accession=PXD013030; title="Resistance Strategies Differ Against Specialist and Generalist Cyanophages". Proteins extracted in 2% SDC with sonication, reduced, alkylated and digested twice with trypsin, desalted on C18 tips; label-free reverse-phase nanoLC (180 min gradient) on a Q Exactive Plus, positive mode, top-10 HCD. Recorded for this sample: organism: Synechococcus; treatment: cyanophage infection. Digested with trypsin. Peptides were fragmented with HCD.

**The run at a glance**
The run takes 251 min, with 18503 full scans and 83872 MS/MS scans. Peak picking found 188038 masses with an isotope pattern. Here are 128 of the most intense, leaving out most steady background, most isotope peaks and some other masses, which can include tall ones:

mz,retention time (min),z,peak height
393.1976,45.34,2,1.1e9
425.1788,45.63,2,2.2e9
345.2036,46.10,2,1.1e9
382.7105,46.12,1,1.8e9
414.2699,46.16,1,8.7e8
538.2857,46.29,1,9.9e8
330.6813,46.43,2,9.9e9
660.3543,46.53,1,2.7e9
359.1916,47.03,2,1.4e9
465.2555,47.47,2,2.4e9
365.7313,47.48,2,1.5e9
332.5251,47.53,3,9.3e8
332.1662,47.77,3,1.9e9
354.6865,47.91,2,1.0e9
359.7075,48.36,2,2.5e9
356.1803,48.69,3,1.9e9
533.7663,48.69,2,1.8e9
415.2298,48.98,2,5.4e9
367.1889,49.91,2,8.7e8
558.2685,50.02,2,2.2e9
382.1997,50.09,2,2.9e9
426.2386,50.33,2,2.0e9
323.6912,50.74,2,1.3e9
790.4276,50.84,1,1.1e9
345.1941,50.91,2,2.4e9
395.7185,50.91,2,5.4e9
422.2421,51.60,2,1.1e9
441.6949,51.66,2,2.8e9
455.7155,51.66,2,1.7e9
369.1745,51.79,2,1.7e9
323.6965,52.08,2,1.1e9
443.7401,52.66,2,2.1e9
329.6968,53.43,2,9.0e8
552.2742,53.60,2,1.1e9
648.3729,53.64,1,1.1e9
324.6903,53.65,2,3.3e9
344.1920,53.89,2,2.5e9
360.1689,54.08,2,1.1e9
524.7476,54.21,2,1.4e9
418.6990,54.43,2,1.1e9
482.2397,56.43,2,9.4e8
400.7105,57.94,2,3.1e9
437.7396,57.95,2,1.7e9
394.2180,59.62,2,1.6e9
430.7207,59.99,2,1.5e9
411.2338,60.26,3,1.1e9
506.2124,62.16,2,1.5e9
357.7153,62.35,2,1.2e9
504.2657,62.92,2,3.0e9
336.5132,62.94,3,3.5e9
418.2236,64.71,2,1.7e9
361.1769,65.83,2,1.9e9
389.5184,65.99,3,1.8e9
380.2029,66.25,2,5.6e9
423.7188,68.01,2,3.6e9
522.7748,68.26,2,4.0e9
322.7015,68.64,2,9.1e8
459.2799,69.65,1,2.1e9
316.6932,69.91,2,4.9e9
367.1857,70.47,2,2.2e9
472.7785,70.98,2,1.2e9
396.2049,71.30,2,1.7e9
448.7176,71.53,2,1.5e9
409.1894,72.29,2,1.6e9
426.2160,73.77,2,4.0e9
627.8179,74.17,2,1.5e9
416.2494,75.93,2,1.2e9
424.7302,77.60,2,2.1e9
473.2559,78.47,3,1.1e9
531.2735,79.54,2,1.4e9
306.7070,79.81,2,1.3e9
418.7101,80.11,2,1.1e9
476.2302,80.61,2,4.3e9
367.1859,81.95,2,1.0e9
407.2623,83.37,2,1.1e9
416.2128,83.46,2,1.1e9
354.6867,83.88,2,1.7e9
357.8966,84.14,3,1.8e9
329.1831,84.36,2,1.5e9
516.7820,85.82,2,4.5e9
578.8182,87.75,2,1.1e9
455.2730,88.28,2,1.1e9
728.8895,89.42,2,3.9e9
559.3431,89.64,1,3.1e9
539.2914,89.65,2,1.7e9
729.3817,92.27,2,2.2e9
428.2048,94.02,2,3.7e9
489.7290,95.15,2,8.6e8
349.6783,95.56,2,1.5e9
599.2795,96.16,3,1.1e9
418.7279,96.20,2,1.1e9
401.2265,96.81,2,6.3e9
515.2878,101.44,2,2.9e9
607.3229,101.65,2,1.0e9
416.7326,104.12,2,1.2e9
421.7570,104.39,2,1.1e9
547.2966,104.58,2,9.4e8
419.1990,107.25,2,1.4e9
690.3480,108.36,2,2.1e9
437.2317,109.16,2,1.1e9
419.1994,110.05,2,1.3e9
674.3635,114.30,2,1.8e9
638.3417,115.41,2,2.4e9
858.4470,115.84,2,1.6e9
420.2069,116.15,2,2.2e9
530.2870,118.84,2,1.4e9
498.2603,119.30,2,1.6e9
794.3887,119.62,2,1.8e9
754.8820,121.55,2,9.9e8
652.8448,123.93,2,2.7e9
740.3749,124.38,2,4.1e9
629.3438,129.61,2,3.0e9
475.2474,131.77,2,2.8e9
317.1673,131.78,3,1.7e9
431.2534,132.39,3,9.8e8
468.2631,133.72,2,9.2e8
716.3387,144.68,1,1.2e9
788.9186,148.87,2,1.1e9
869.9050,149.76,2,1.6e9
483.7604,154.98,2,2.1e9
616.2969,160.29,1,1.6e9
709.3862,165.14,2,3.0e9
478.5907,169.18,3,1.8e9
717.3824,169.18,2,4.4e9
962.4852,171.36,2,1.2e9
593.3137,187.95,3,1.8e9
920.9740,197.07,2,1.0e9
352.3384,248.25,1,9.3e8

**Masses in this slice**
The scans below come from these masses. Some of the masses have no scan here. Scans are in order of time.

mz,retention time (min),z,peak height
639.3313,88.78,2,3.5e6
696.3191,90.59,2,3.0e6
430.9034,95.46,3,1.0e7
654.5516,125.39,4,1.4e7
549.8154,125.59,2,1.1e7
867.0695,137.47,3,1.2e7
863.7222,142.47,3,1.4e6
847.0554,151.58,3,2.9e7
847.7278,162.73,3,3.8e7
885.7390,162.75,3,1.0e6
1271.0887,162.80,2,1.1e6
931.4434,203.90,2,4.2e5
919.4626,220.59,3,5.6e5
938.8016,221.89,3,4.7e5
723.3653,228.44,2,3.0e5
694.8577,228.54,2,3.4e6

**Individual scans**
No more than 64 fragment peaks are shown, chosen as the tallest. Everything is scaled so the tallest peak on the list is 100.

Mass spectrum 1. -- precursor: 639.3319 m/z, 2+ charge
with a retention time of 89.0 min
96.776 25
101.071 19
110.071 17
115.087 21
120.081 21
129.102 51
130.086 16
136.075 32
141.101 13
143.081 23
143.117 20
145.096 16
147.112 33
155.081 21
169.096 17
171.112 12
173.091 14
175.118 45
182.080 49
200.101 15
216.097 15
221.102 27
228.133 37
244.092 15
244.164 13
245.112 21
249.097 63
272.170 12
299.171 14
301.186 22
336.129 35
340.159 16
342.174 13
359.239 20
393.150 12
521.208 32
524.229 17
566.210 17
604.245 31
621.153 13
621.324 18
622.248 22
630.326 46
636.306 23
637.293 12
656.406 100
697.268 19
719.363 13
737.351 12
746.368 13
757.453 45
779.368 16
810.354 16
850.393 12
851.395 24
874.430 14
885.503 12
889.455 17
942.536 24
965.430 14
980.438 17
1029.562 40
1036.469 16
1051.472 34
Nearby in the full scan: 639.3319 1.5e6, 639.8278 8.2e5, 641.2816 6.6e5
Putative IDs: {"[-17.0265]-QHSGQTPTVLAR": 0.99}
Explained peaks:
mz,ion
175.118,y1
359.239,y3
656.406,y6
757.453,y7
885.503,y8
942.536,y9
1029.562,y10
249.097,b2
336.129,b3
393.150,b4
521.208,b5
604.245,b6-H2O
221.102,a2
630.326,p-H2O 2+
101.071,imm Q
110.071,imm H

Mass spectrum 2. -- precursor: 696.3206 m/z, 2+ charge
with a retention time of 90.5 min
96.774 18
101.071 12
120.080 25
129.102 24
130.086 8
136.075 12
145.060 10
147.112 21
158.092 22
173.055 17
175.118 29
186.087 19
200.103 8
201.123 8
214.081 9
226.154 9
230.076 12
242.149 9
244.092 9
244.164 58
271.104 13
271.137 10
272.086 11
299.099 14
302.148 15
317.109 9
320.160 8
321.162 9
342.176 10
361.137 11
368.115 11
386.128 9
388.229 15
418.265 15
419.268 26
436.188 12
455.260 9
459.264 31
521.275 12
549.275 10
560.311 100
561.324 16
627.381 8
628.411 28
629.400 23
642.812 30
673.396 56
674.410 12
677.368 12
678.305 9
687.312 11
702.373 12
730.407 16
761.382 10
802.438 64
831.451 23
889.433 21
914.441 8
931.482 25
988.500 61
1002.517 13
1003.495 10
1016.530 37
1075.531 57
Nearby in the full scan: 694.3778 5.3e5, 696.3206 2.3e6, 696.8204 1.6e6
Putative IDs: {"GDGSSGEEITANVR": 0.99}
Explained peaks:
mz,ion
175.118,y1
388.229,y3
459.264,y4
560.311,y5
673.396,y6
802.438,y7
931.482,y8
988.500,y9
1075.531,y10
173.055,b2
230.076,b3
317.109,b4
158.092,y1-NH3
299.099,b4-H2O
386.128,b5-H2O
145.060,a2
687.312,p-H2O 2+
186.087,AN internal
361.137,SSGE internal

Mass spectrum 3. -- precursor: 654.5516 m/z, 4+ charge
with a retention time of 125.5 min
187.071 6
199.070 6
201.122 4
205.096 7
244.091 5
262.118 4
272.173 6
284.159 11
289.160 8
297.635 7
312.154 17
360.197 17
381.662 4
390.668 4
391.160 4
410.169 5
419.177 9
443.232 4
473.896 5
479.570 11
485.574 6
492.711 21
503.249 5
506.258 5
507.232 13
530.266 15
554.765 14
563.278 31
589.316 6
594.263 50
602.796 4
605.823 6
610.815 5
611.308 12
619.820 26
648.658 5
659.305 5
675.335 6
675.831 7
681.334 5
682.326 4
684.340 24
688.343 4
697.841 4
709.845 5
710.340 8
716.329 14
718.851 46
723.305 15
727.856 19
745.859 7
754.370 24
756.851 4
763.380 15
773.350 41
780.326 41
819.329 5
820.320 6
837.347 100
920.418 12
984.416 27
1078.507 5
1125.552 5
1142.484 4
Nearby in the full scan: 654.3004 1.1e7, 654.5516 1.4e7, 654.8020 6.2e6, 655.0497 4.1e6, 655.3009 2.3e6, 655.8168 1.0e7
Putative IDs: {"[+42.0106]-M[+15.9949]DLSKPSTQANLESAFGGESM[+15.9949]ANR": 0.60, "M[+15.9949]DLSK[+42.0106]PSTQANLESAFGGESM[+15.9949]ANR": 0.30}
Localization is not certain.
Explained peaks, taking the likeliest candidate:
mz,ion
289.160,y2
360.197,y3
507.232,y4
594.263,y5
297.635,y5 2+
723.305,y6
780.326,y7
390.668,y7 2+
837.347,y8
419.177,y8 2+
984.416,y9
492.711,y9 2+
1142.484,y11
443.232,y4-CH4SO
530.266,y5-CH4SO
659.305,y6-CH4SO
716.329,y7-CH4SO
381.662,y7-H2O 2+
773.350,y8-CH4SO
820.320,y8-NH3
410.169,y8-H2O 2+
920.418,y9-CH4SO
187.071,GE internal
201.122,LS internal
205.096,FG internal
244.091,GGE internal
262.118,FGG internal
391.160,FGGE internal

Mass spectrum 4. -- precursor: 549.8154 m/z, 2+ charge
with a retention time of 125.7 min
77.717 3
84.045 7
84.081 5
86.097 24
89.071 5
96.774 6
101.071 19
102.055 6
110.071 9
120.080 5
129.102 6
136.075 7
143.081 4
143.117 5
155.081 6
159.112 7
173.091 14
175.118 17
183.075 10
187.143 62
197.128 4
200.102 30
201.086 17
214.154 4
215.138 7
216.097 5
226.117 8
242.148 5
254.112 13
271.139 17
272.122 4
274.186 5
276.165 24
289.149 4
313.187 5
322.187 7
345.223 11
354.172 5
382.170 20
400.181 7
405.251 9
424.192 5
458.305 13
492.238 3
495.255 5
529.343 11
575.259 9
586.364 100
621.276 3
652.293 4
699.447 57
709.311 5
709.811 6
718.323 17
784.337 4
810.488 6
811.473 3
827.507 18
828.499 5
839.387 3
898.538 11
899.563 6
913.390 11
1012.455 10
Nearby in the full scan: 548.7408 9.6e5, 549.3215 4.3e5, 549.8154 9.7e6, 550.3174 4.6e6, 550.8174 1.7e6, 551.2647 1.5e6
Putative IDs: {"EAAQLGALAVR": 0.99}
Explained peaks:
mz,ion
175.118,y1
274.186,y2
345.223,y3
458.305,y4
529.343,y5
586.364,y6
699.447,y7
827.507,y8
898.538,y9
201.086,b2
272.122,b3
400.181,b4
183.075,b2-H2O
254.112,b3-H2O
382.170,b4-H2O
495.255,b5-H2O
102.055,a1
173.091,a2
143.081,AA internal
200.102,AQ internal
214.154,QL-CO internal
242.148,QL internal
271.139,AAQ internal
313.187,AQL internal
84.045,imm E-H2O
86.097,imm L/I
101.071,imm Q

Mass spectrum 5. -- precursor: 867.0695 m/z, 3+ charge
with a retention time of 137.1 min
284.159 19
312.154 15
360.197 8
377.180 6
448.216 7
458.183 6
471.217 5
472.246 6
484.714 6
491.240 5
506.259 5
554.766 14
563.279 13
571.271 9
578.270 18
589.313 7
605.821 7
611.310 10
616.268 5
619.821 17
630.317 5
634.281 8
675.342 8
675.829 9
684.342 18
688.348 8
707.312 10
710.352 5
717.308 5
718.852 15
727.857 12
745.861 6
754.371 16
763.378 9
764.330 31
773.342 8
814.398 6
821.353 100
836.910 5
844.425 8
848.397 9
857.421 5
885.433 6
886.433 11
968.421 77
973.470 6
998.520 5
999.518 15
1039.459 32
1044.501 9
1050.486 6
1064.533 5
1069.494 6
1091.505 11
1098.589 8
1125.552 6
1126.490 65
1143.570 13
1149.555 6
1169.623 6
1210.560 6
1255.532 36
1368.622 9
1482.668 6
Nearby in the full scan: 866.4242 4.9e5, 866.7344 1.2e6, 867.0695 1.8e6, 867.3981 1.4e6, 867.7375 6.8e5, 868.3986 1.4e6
Putative IDs: {"[+42.0106]-M[+15.9949]DLSKPSTQANLESAFGGESMANR": 0.85, "other": 0.15}
Explained peaks:
mz,ion
360.197,y3
491.240,y4
578.270,y5
707.312,y6
764.330,y7
821.353,y8
968.421,y9
484.714,y9 2+
1039.459,y10
1126.490,y11
1255.532,y12
1368.622,y13
1482.668,y14
1091.505,y21 2+
616.268,b5-NH3

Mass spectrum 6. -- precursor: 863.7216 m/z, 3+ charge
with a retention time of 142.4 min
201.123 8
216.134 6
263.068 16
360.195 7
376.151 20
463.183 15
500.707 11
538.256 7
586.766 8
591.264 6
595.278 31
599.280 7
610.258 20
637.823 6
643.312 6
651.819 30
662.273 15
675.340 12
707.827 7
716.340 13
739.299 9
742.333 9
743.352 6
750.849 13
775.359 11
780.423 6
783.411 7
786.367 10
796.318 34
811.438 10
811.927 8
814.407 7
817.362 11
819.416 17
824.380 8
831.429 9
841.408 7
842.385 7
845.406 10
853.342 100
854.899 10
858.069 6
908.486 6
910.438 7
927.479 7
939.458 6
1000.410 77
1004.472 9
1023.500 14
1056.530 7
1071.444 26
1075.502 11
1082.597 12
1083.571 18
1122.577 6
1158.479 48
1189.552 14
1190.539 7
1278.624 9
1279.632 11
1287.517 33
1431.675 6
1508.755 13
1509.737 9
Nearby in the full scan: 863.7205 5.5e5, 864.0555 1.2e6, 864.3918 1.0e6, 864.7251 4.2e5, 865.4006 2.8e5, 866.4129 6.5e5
Putative IDs: {"M[+15.9949]DLSKPSTQANLESAFGGESM[+31.9898]ANR": 0.90}
Explained peaks:
mz,ion
360.195,y3
610.258,y5
739.299,y6
796.318,y7
853.342,y8
1000.410,y9
500.707,y9 2+
1071.444,y10
1158.479,y11
1287.517,y12
263.068,b2
376.151,b3
463.183,b4
775.359,b7
1004.472,b9
1075.502,b10
538.256,b10 2+
1189.552,b11
595.278,b11 2+
651.819,b12 2+
1431.675,b13
716.340,b13 2+
586.766,b11-NH3 2+
643.312,b12-NH3 2+
707.827,b13-NH3 2+
750.849,b14-H2O 2+
786.367,b15-H2O 2+
842.385,p-CH4SO 3+
201.123,LS internal
216.134,SK internal
599.280,PSTQAN internal

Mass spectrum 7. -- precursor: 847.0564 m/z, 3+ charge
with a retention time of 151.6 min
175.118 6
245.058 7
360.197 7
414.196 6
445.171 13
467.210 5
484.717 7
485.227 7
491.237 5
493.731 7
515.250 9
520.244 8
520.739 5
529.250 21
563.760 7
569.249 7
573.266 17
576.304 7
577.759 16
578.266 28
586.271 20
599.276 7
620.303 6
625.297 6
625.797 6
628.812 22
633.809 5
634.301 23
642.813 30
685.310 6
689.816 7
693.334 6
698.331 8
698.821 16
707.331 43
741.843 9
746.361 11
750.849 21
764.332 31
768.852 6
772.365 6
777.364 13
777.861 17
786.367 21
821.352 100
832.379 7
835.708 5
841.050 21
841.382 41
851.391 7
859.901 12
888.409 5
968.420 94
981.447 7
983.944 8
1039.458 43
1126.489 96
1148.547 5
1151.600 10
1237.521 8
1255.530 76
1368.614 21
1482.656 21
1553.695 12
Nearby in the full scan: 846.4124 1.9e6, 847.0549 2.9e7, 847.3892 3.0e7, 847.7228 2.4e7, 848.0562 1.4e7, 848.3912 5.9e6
Compared with scan 5, the neutral mass is about 60.04 Da lighter. The peaks in common include scan 5's y8, y9, y9 2+, y10, y11, y12, y13 and y14.
Putative IDs: {"M[+15.9949]D[-18.0106]LSKPSTQANLESAFGGESMANR": 0.80, "M[+15.9949]DLS[-18.0106]KPSTQANLESAFGGESMANR": 0.10}
Localization is not certain.
Explained peaks, taking the likeliest candidate:
mz,ion
175.118,y1
360.197,y3
491.237,y4
578.266,y5
764.332,y7
821.352,y8
968.420,y9
484.717,y9 2+
1039.458,y10
1126.489,y11
1255.530,y12
1368.614,y13
1482.656,y14
1553.695,y15
841.382,y16 2+
983.944,y19 2+
245.058,b2
445.171,b4
573.266,b5
493.731,b9 2+
529.250,b10 2+
586.271,b11 2+
642.813,b12 2+
707.331,b13 2+
750.849,b14 2+
786.367,b15 2+
859.901,b16 2+
888.409,b17 2+
981.447,b19 2+
1237.521,y12-H2O
832.379,y16-H2O 2+
520.244,b10-H2O 2+
520.739,b10-NH3 2+
577.759,b11-NH3 2+
633.809,b12-H2O 2+
634.301,b12-NH3 2+
698.331,b13-H2O 2+
698.821,b13-NH3 2+
777.861,b15-NH3 2+
851.391,b16-NH3 2+
841.050,p-H2O 3+
414.196,PSTQ internal
599.276,PSTQAN internal

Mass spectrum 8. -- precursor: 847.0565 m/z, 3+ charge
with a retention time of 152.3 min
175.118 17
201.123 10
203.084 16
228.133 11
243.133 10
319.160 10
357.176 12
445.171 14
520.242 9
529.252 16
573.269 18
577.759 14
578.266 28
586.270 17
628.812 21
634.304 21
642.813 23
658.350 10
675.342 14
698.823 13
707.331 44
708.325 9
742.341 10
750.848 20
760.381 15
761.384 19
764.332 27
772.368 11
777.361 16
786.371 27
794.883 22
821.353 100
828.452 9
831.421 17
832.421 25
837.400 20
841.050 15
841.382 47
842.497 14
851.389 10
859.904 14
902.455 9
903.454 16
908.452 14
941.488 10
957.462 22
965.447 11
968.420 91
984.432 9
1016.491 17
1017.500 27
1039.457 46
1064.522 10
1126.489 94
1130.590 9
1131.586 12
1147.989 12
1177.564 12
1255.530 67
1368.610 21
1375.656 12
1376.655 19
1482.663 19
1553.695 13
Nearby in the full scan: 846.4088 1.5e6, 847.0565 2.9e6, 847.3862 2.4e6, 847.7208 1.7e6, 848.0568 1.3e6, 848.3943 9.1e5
Putative IDs: {"M[+15.9949]D[-18.0106]LSKPSTQANLESAFGGESMANR": 0.35, "M[+15.9949]DLS[-18.0106]KPSTQANLESAFGGESMANR": 0.20, "M[+15.9949]DLSKPST[-18.0106]QANLESAFGGESMANR": 0.15, "M[+15.9949]DLSKPS[-18.0106]TQANLESAFGGESMANR": 0.10, "other": 0.20}
Localization is not certain.
Explained peaks, taking the likeliest candidate:
mz,ion
175.118,y1
578.266,y5
764.332,y7
821.353,y8
968.420,y9
1039.457,y10
1126.489,y11
1255.530,y12
1368.610,y13
1482.663,y14
1553.695,y15
777.361,y15 2+
841.382,y16 2+
445.171,b4
573.269,b5
529.252,b10 2+
586.270,b11 2+
642.813,b12 2+
707.331,b13 2+
750.848,b14 2+
786.371,b15 2+
859.904,b16 2+
577.759,b11-NH3 2+
634.304,b12-NH3 2+
698.823,b13-NH3 2+
742.341,b14-NH3 2+
851.389,b16-NH3 2+
841.050,p-H2O 3+
201.123,LS internal
203.084,MA internal
228.133,NL internal
243.133,LE internal
357.176,NLE internal

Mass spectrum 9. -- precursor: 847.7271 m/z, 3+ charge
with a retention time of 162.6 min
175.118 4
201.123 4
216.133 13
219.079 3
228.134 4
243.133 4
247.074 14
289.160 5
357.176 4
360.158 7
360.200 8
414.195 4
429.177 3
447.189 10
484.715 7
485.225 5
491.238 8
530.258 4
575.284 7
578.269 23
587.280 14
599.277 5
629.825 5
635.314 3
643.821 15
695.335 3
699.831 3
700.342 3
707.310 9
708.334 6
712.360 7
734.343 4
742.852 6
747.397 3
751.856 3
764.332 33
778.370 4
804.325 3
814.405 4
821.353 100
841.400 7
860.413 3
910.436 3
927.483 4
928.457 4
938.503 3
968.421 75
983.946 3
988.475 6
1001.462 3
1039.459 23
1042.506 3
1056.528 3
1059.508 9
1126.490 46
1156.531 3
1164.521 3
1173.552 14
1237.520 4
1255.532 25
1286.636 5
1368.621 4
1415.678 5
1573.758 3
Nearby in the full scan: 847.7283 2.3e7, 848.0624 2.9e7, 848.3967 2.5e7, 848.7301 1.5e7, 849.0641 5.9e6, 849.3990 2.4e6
Compared with scan 5, this peptide measures about 58.03 Da lighter. Recurring here: that scan's y7, y8, y9, y9 2+, y10, y11, y12 and y13.
Putative IDs: {"MDLSKPSTQANLESAFGGESMANR": 0.99}
Explained peaks:
mz,ion
175.118,y1
289.160,y2
360.200,y3
491.238,y4
578.269,y5
707.310,y6
764.332,y7
821.353,y8
968.421,y9
484.715,y9 2+
1039.459,y10
1126.490,y11
1255.532,y12
1368.621,y13
983.946,y19 2+
247.074,b2
360.158,b3
447.189,b4
575.284,b5
860.413,b8
988.475,b9
1059.508,b10
530.258,b10 2+
1173.552,b11
587.280,b11 2+
1286.636,b12
643.821,b12 2+
1415.678,b13
751.856,b14 2+
1573.758,b15
804.325,y8-NH3
1237.520,y12-H2O
429.177,b4-H2O
1156.531,b11-NH3
635.314,b12-NH3 2+
699.831,b13-NH3 2+
742.852,b14-H2O 2+
778.370,b15-H2O 2+
219.079,a2
201.123,LS internal
216.133,SK internal
228.134,NL internal
243.133,LE internal
357.176,NLE internal
414.195,PSTQ internal
599.277,PSTQAN internal

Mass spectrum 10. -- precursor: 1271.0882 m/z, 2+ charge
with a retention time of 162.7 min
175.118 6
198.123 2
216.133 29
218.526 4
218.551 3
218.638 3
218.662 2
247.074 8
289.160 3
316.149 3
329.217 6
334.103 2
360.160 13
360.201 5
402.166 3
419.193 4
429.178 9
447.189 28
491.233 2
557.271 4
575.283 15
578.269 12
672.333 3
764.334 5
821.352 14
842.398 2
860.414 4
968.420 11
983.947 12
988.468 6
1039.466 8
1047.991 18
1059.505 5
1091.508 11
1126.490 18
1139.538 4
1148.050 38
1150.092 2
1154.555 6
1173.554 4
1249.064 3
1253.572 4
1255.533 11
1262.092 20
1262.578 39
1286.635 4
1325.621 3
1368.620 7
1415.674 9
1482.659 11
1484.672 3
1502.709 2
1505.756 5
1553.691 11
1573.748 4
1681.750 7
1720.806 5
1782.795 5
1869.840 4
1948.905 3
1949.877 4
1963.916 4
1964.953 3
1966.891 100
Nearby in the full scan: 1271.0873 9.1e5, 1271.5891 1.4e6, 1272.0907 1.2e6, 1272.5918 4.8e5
The same neutral mass as scan 9, in a different charge state and at about the same time. Recurring here: that scan's y7, y8, y9, y10, y11, y12, y13 and y19 2+.
Putative IDs: {"MDLSKPSTQANLESAFGGESMANR": 0.99}
Explained peaks:
mz,ion
175.118,y1
289.160,y2
360.201,y3
491.233,y4
578.269,y5
764.334,y7
821.352,y8
968.420,y9
1039.466,y10
1126.490,y11
1255.533,y12
1368.620,y13
1482.659,y14
1553.691,y15
1681.750,y16
1782.795,y17
1869.840,y18
1966.891,y19
983.947,y19 2+
1047.991,y20 2+
1148.050,y22 2+
247.074,b2
360.160,b3
447.189,b4
575.283,b5
672.333,b6
860.414,b8
988.468,b9
1059.505,b10
1173.554,b11
1286.635,b12
1415.674,b13
1502.709,b14
1573.748,b15
1720.806,b16
1963.916,b19
1949.877,y19-NH3
1139.538,y22-NH3 2+
429.178,b4-H2O
557.271,b5-H2O
842.398,b8-H2O
419.193,a4
1262.092,p-H2O 2+
1262.578,p-NH3 2+
198.123,SK-H2O internal
216.133,SK internal
316.149,DLS internal
329.217,LSK internal

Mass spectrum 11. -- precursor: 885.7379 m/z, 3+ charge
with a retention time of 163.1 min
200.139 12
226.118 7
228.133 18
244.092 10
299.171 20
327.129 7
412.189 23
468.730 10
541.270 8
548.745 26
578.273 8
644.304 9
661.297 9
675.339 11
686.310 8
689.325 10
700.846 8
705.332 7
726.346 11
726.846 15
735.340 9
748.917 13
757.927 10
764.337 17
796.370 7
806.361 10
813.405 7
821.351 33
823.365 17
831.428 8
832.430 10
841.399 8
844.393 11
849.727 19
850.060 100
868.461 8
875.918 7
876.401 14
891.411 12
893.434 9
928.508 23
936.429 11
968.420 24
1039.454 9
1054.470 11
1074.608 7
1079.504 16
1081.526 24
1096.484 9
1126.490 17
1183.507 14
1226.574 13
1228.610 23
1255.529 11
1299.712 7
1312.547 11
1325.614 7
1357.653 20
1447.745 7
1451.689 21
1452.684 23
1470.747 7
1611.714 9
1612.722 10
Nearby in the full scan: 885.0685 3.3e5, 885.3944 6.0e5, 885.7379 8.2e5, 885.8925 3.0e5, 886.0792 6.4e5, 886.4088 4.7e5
Putative IDs: {"MDLSK[+114.0317]PSTQANLESAFGGESMANR": 0.35, "other": 0.65}
Explained peaks:
mz,ion
578.273,y5
764.337,y7
821.351,y8
968.420,y9
1039.454,y10
1126.490,y11
1255.529,y12
841.399,y16 2+
689.325,b5
644.304,b11 2+
700.846,b12 2+
844.393,b15 2+
1096.484,y20-NH3 2+

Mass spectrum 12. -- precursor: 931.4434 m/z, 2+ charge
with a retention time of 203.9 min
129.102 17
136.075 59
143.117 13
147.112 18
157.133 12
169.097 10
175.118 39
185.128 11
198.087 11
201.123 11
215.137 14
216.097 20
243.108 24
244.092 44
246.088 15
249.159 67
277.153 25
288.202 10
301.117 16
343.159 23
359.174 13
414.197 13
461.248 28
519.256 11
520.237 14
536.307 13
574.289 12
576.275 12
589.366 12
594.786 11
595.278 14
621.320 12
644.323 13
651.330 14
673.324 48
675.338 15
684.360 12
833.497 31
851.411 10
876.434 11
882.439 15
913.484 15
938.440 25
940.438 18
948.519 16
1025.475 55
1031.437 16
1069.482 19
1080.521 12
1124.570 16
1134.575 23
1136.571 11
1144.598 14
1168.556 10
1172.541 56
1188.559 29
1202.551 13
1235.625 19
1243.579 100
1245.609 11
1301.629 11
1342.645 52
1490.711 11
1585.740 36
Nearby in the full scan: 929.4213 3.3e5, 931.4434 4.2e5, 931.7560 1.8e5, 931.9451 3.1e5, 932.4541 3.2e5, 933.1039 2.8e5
Putative IDs: {"YIN[+0.9840]QVAFSSAEDFLEK": 0.90, "YINQ[+0.9840]VAFSSAEDFLEK": 0.05}
Localization is not certain.
Explained peaks, taking the likeliest candidate:
mz,ion
147.112,y1
536.307,y4
651.330,y5
851.411,y7
938.440,y8
1025.475,y9
1172.541,y10
1243.579,y11
1342.645,y12
1585.740,y14
277.153,b2
520.237,b4
129.102,y1-H2O
249.159,a2
216.097,N[+0.9840]Q-CO internal
244.092,N[+0.9840]Q internal
343.159,N[+0.9840]QV internal
414.197,N[+0.9840]QVA internal
136.075,imm Y

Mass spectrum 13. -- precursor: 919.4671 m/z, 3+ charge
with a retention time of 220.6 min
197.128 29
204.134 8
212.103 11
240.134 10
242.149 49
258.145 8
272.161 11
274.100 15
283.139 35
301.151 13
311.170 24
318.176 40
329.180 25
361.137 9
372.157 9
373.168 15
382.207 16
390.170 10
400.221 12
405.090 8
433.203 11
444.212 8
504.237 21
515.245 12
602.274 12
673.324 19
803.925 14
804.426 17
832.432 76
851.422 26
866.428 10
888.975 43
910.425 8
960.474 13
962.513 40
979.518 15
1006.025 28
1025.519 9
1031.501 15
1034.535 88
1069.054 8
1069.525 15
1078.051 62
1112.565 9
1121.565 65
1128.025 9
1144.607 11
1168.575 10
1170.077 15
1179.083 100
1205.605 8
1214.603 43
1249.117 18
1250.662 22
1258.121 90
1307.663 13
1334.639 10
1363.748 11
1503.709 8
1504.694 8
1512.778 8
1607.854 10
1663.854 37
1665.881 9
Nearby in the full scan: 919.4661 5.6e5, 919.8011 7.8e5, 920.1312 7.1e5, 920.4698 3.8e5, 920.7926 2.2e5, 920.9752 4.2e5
Putative IDs: {"AAVSADSSGSFIGGGELASLKSFIADGNK": 0.90}
Explained peaks:
mz,ion
318.176,y3
433.203,y4
504.237,y5
851.422,y8
979.518,y9
1250.662,y12
1363.748,y13
803.925,y16 2+
1663.854,y17
832.432,y17 2+
888.975,y18 2+
962.513,y19 2+
1006.025,y20 2+
1034.535,y21 2+
1078.051,y22 2+
1121.565,y23 2+
1179.083,y24 2+
1214.603,y25 2+
1258.121,y26 2+
1307.663,y27 2+
242.149,b3
329.180,b4
400.221,b5
515.245,b6
602.274,b7
301.151,y3-NH3
1025.519,y21-H2O 2+
1069.054,y22-H2O 2+
1069.525,y22-NH3 2+
1112.565,y23-H2O 2+
1170.077,y24-H2O 2+
1205.605,y25-H2O 2+
1249.117,y26-H2O 2+
1334.639,y28-NH3 2+
311.170,b4-H2O
382.207,b5-H2O
240.134,AVS-H2O internal
258.145,AVS internal
272.161,LAS internal
274.100,SAD internal
361.137,SADS internal
373.168,VSAD internal
804.426,y16 2+ isotope

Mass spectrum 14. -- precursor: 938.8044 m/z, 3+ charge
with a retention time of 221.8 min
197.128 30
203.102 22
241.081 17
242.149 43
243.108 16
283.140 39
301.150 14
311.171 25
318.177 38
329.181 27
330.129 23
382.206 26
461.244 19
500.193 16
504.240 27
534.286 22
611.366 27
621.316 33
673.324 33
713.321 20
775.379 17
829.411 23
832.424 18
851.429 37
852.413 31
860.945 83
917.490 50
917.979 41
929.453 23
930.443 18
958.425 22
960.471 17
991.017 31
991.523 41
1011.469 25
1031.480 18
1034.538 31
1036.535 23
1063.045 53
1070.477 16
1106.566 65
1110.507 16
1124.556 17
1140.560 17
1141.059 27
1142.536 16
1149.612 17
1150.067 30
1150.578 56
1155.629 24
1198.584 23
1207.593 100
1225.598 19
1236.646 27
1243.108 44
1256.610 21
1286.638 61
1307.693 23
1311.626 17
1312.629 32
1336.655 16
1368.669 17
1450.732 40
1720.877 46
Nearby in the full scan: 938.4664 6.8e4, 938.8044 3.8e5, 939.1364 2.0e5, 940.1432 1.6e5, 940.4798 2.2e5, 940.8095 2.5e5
Putative IDs: {"AAVSADSSGSFIGGGELASLK[+58.0055]SFIADGNK": 0.30, "other": 0.70}
Explained peaks:
mz,ion
318.177,y3
504.240,y5
851.429,y8
917.979,y18 2+
1150.578,y23 2+
1336.655,y27 2+
242.149,b3
329.181,b4
301.150,y3-NH3
311.171,b4-H2O
382.206,b5-H2O

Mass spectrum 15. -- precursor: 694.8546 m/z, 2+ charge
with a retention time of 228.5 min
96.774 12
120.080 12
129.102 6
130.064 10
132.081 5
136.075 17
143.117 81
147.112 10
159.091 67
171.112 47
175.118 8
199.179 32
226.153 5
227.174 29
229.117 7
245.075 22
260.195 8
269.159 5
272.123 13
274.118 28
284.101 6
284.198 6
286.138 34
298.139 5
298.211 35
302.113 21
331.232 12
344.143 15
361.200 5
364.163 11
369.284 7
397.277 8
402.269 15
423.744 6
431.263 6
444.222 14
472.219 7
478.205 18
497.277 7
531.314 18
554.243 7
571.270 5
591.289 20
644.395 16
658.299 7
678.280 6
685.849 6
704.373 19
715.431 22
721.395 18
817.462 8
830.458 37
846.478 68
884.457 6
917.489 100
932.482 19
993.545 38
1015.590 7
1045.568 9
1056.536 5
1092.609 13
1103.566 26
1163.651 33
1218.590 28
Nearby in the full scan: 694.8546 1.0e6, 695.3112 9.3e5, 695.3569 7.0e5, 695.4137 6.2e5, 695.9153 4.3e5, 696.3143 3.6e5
Putative IDs: {"GLDWSDAIEAALK": 0.99}
Explained peaks:
mz,ion
147.112,y1
260.195,y2
331.232,y3
402.269,y4
531.314,y5
644.395,y6
715.431,y7
830.458,y8
917.489,y9
1103.566,y10
1218.590,y11
171.112,b2
286.138,b3
472.219,b4
129.102,y1-H2O
143.117,a2
444.222,a4
685.849,p-H2O 2+
229.117,LD internal
272.123,EAA internal
274.118,WS internal
302.113,DW internal
159.091,imm W
Likely also present: IIAVFPTLVFGGR/2 at m/z 695.42, with y1 175.118, b2 227.174, b3 298.211, b4 397.277, y8 846.478, y9 993.545, y10 1092.609, y11 1163.651

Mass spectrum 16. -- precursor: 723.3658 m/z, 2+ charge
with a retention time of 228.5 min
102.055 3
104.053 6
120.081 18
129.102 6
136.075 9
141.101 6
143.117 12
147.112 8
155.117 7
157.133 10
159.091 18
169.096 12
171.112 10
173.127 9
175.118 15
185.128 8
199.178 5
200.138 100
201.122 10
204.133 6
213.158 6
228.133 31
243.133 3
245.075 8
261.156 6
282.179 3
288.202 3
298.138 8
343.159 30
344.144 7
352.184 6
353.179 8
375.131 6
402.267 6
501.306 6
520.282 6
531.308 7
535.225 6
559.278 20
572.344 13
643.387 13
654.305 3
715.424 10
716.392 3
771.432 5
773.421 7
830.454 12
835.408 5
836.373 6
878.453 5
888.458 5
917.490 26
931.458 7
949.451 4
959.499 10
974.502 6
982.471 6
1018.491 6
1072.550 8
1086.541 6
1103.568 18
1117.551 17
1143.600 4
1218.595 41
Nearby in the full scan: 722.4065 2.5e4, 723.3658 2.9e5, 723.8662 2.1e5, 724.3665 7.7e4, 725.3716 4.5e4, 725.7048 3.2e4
Against scan 15, this peptide measures about 57.02 Da heavier. Shared peaks include that scan's y1, y4, y5, y8, y9, y10 and y11. Moved by the same mass: scan 15's b2 to 228.133, b3 to 343.159.
Putative IDs: {"[+57.0215]-GLDWSDAIEAALK": 0.65, "other": 0.35}
Explained peaks:
mz,ion
147.112,y1
402.267,y4
531.308,y5
830.454,y8
917.490,y9
1103.568,y10
1218.595,y11
228.133,b2
343.159,b3
129.102,y1-H2O
1086.541,y10-NH3
200.138,a2
157.133,AI-CO internal
185.128,AI internal
243.133,IE internal
102.055,imm E
159.091,imm W

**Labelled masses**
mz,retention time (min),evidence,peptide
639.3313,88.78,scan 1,[-17.0265]-QHSGQTPTVLAR
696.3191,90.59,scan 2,GDGSSGEEITANVR
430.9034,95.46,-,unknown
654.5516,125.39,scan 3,[+42.0106]-M[+15.9949]DLSKPSTQANLESAFGGESM[+15.9949]ANR (site uncertain)
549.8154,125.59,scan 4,EAAQLGALAVR
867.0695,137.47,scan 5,[+42.0106]-M[+15.9949]DLSKPSTQANLESAFGGESMANR
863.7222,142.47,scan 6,M[+15.9949]DLSKPSTQANLESAFGGESM[+31.9898]ANR
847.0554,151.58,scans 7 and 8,M[+15.9949]D[-18.0106]LSKPSTQANLESAFGGESMANR (site uncertain)
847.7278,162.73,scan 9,MDLSKPSTQANLESAFGGESMANR
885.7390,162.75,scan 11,MDLSK[+114.0317]PSTQANLESAFGGESMANR (only a guess)
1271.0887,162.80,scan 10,MDLSKPSTQANLESAFGGESMANR
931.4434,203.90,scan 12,YIN[+0.9840]QVAFSSAEDFLEK (site uncertain)
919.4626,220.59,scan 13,AAVSADSSGSFIGGGELASLKSFIADGNK
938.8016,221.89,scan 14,AAVSADSSGSFIGGGELASLK[+58.0055]SFIADGNK (only a guess)
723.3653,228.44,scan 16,[+57.0215]-GLDWSDAIEAALK (uncertain)
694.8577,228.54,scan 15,GLDWSDAIEAALK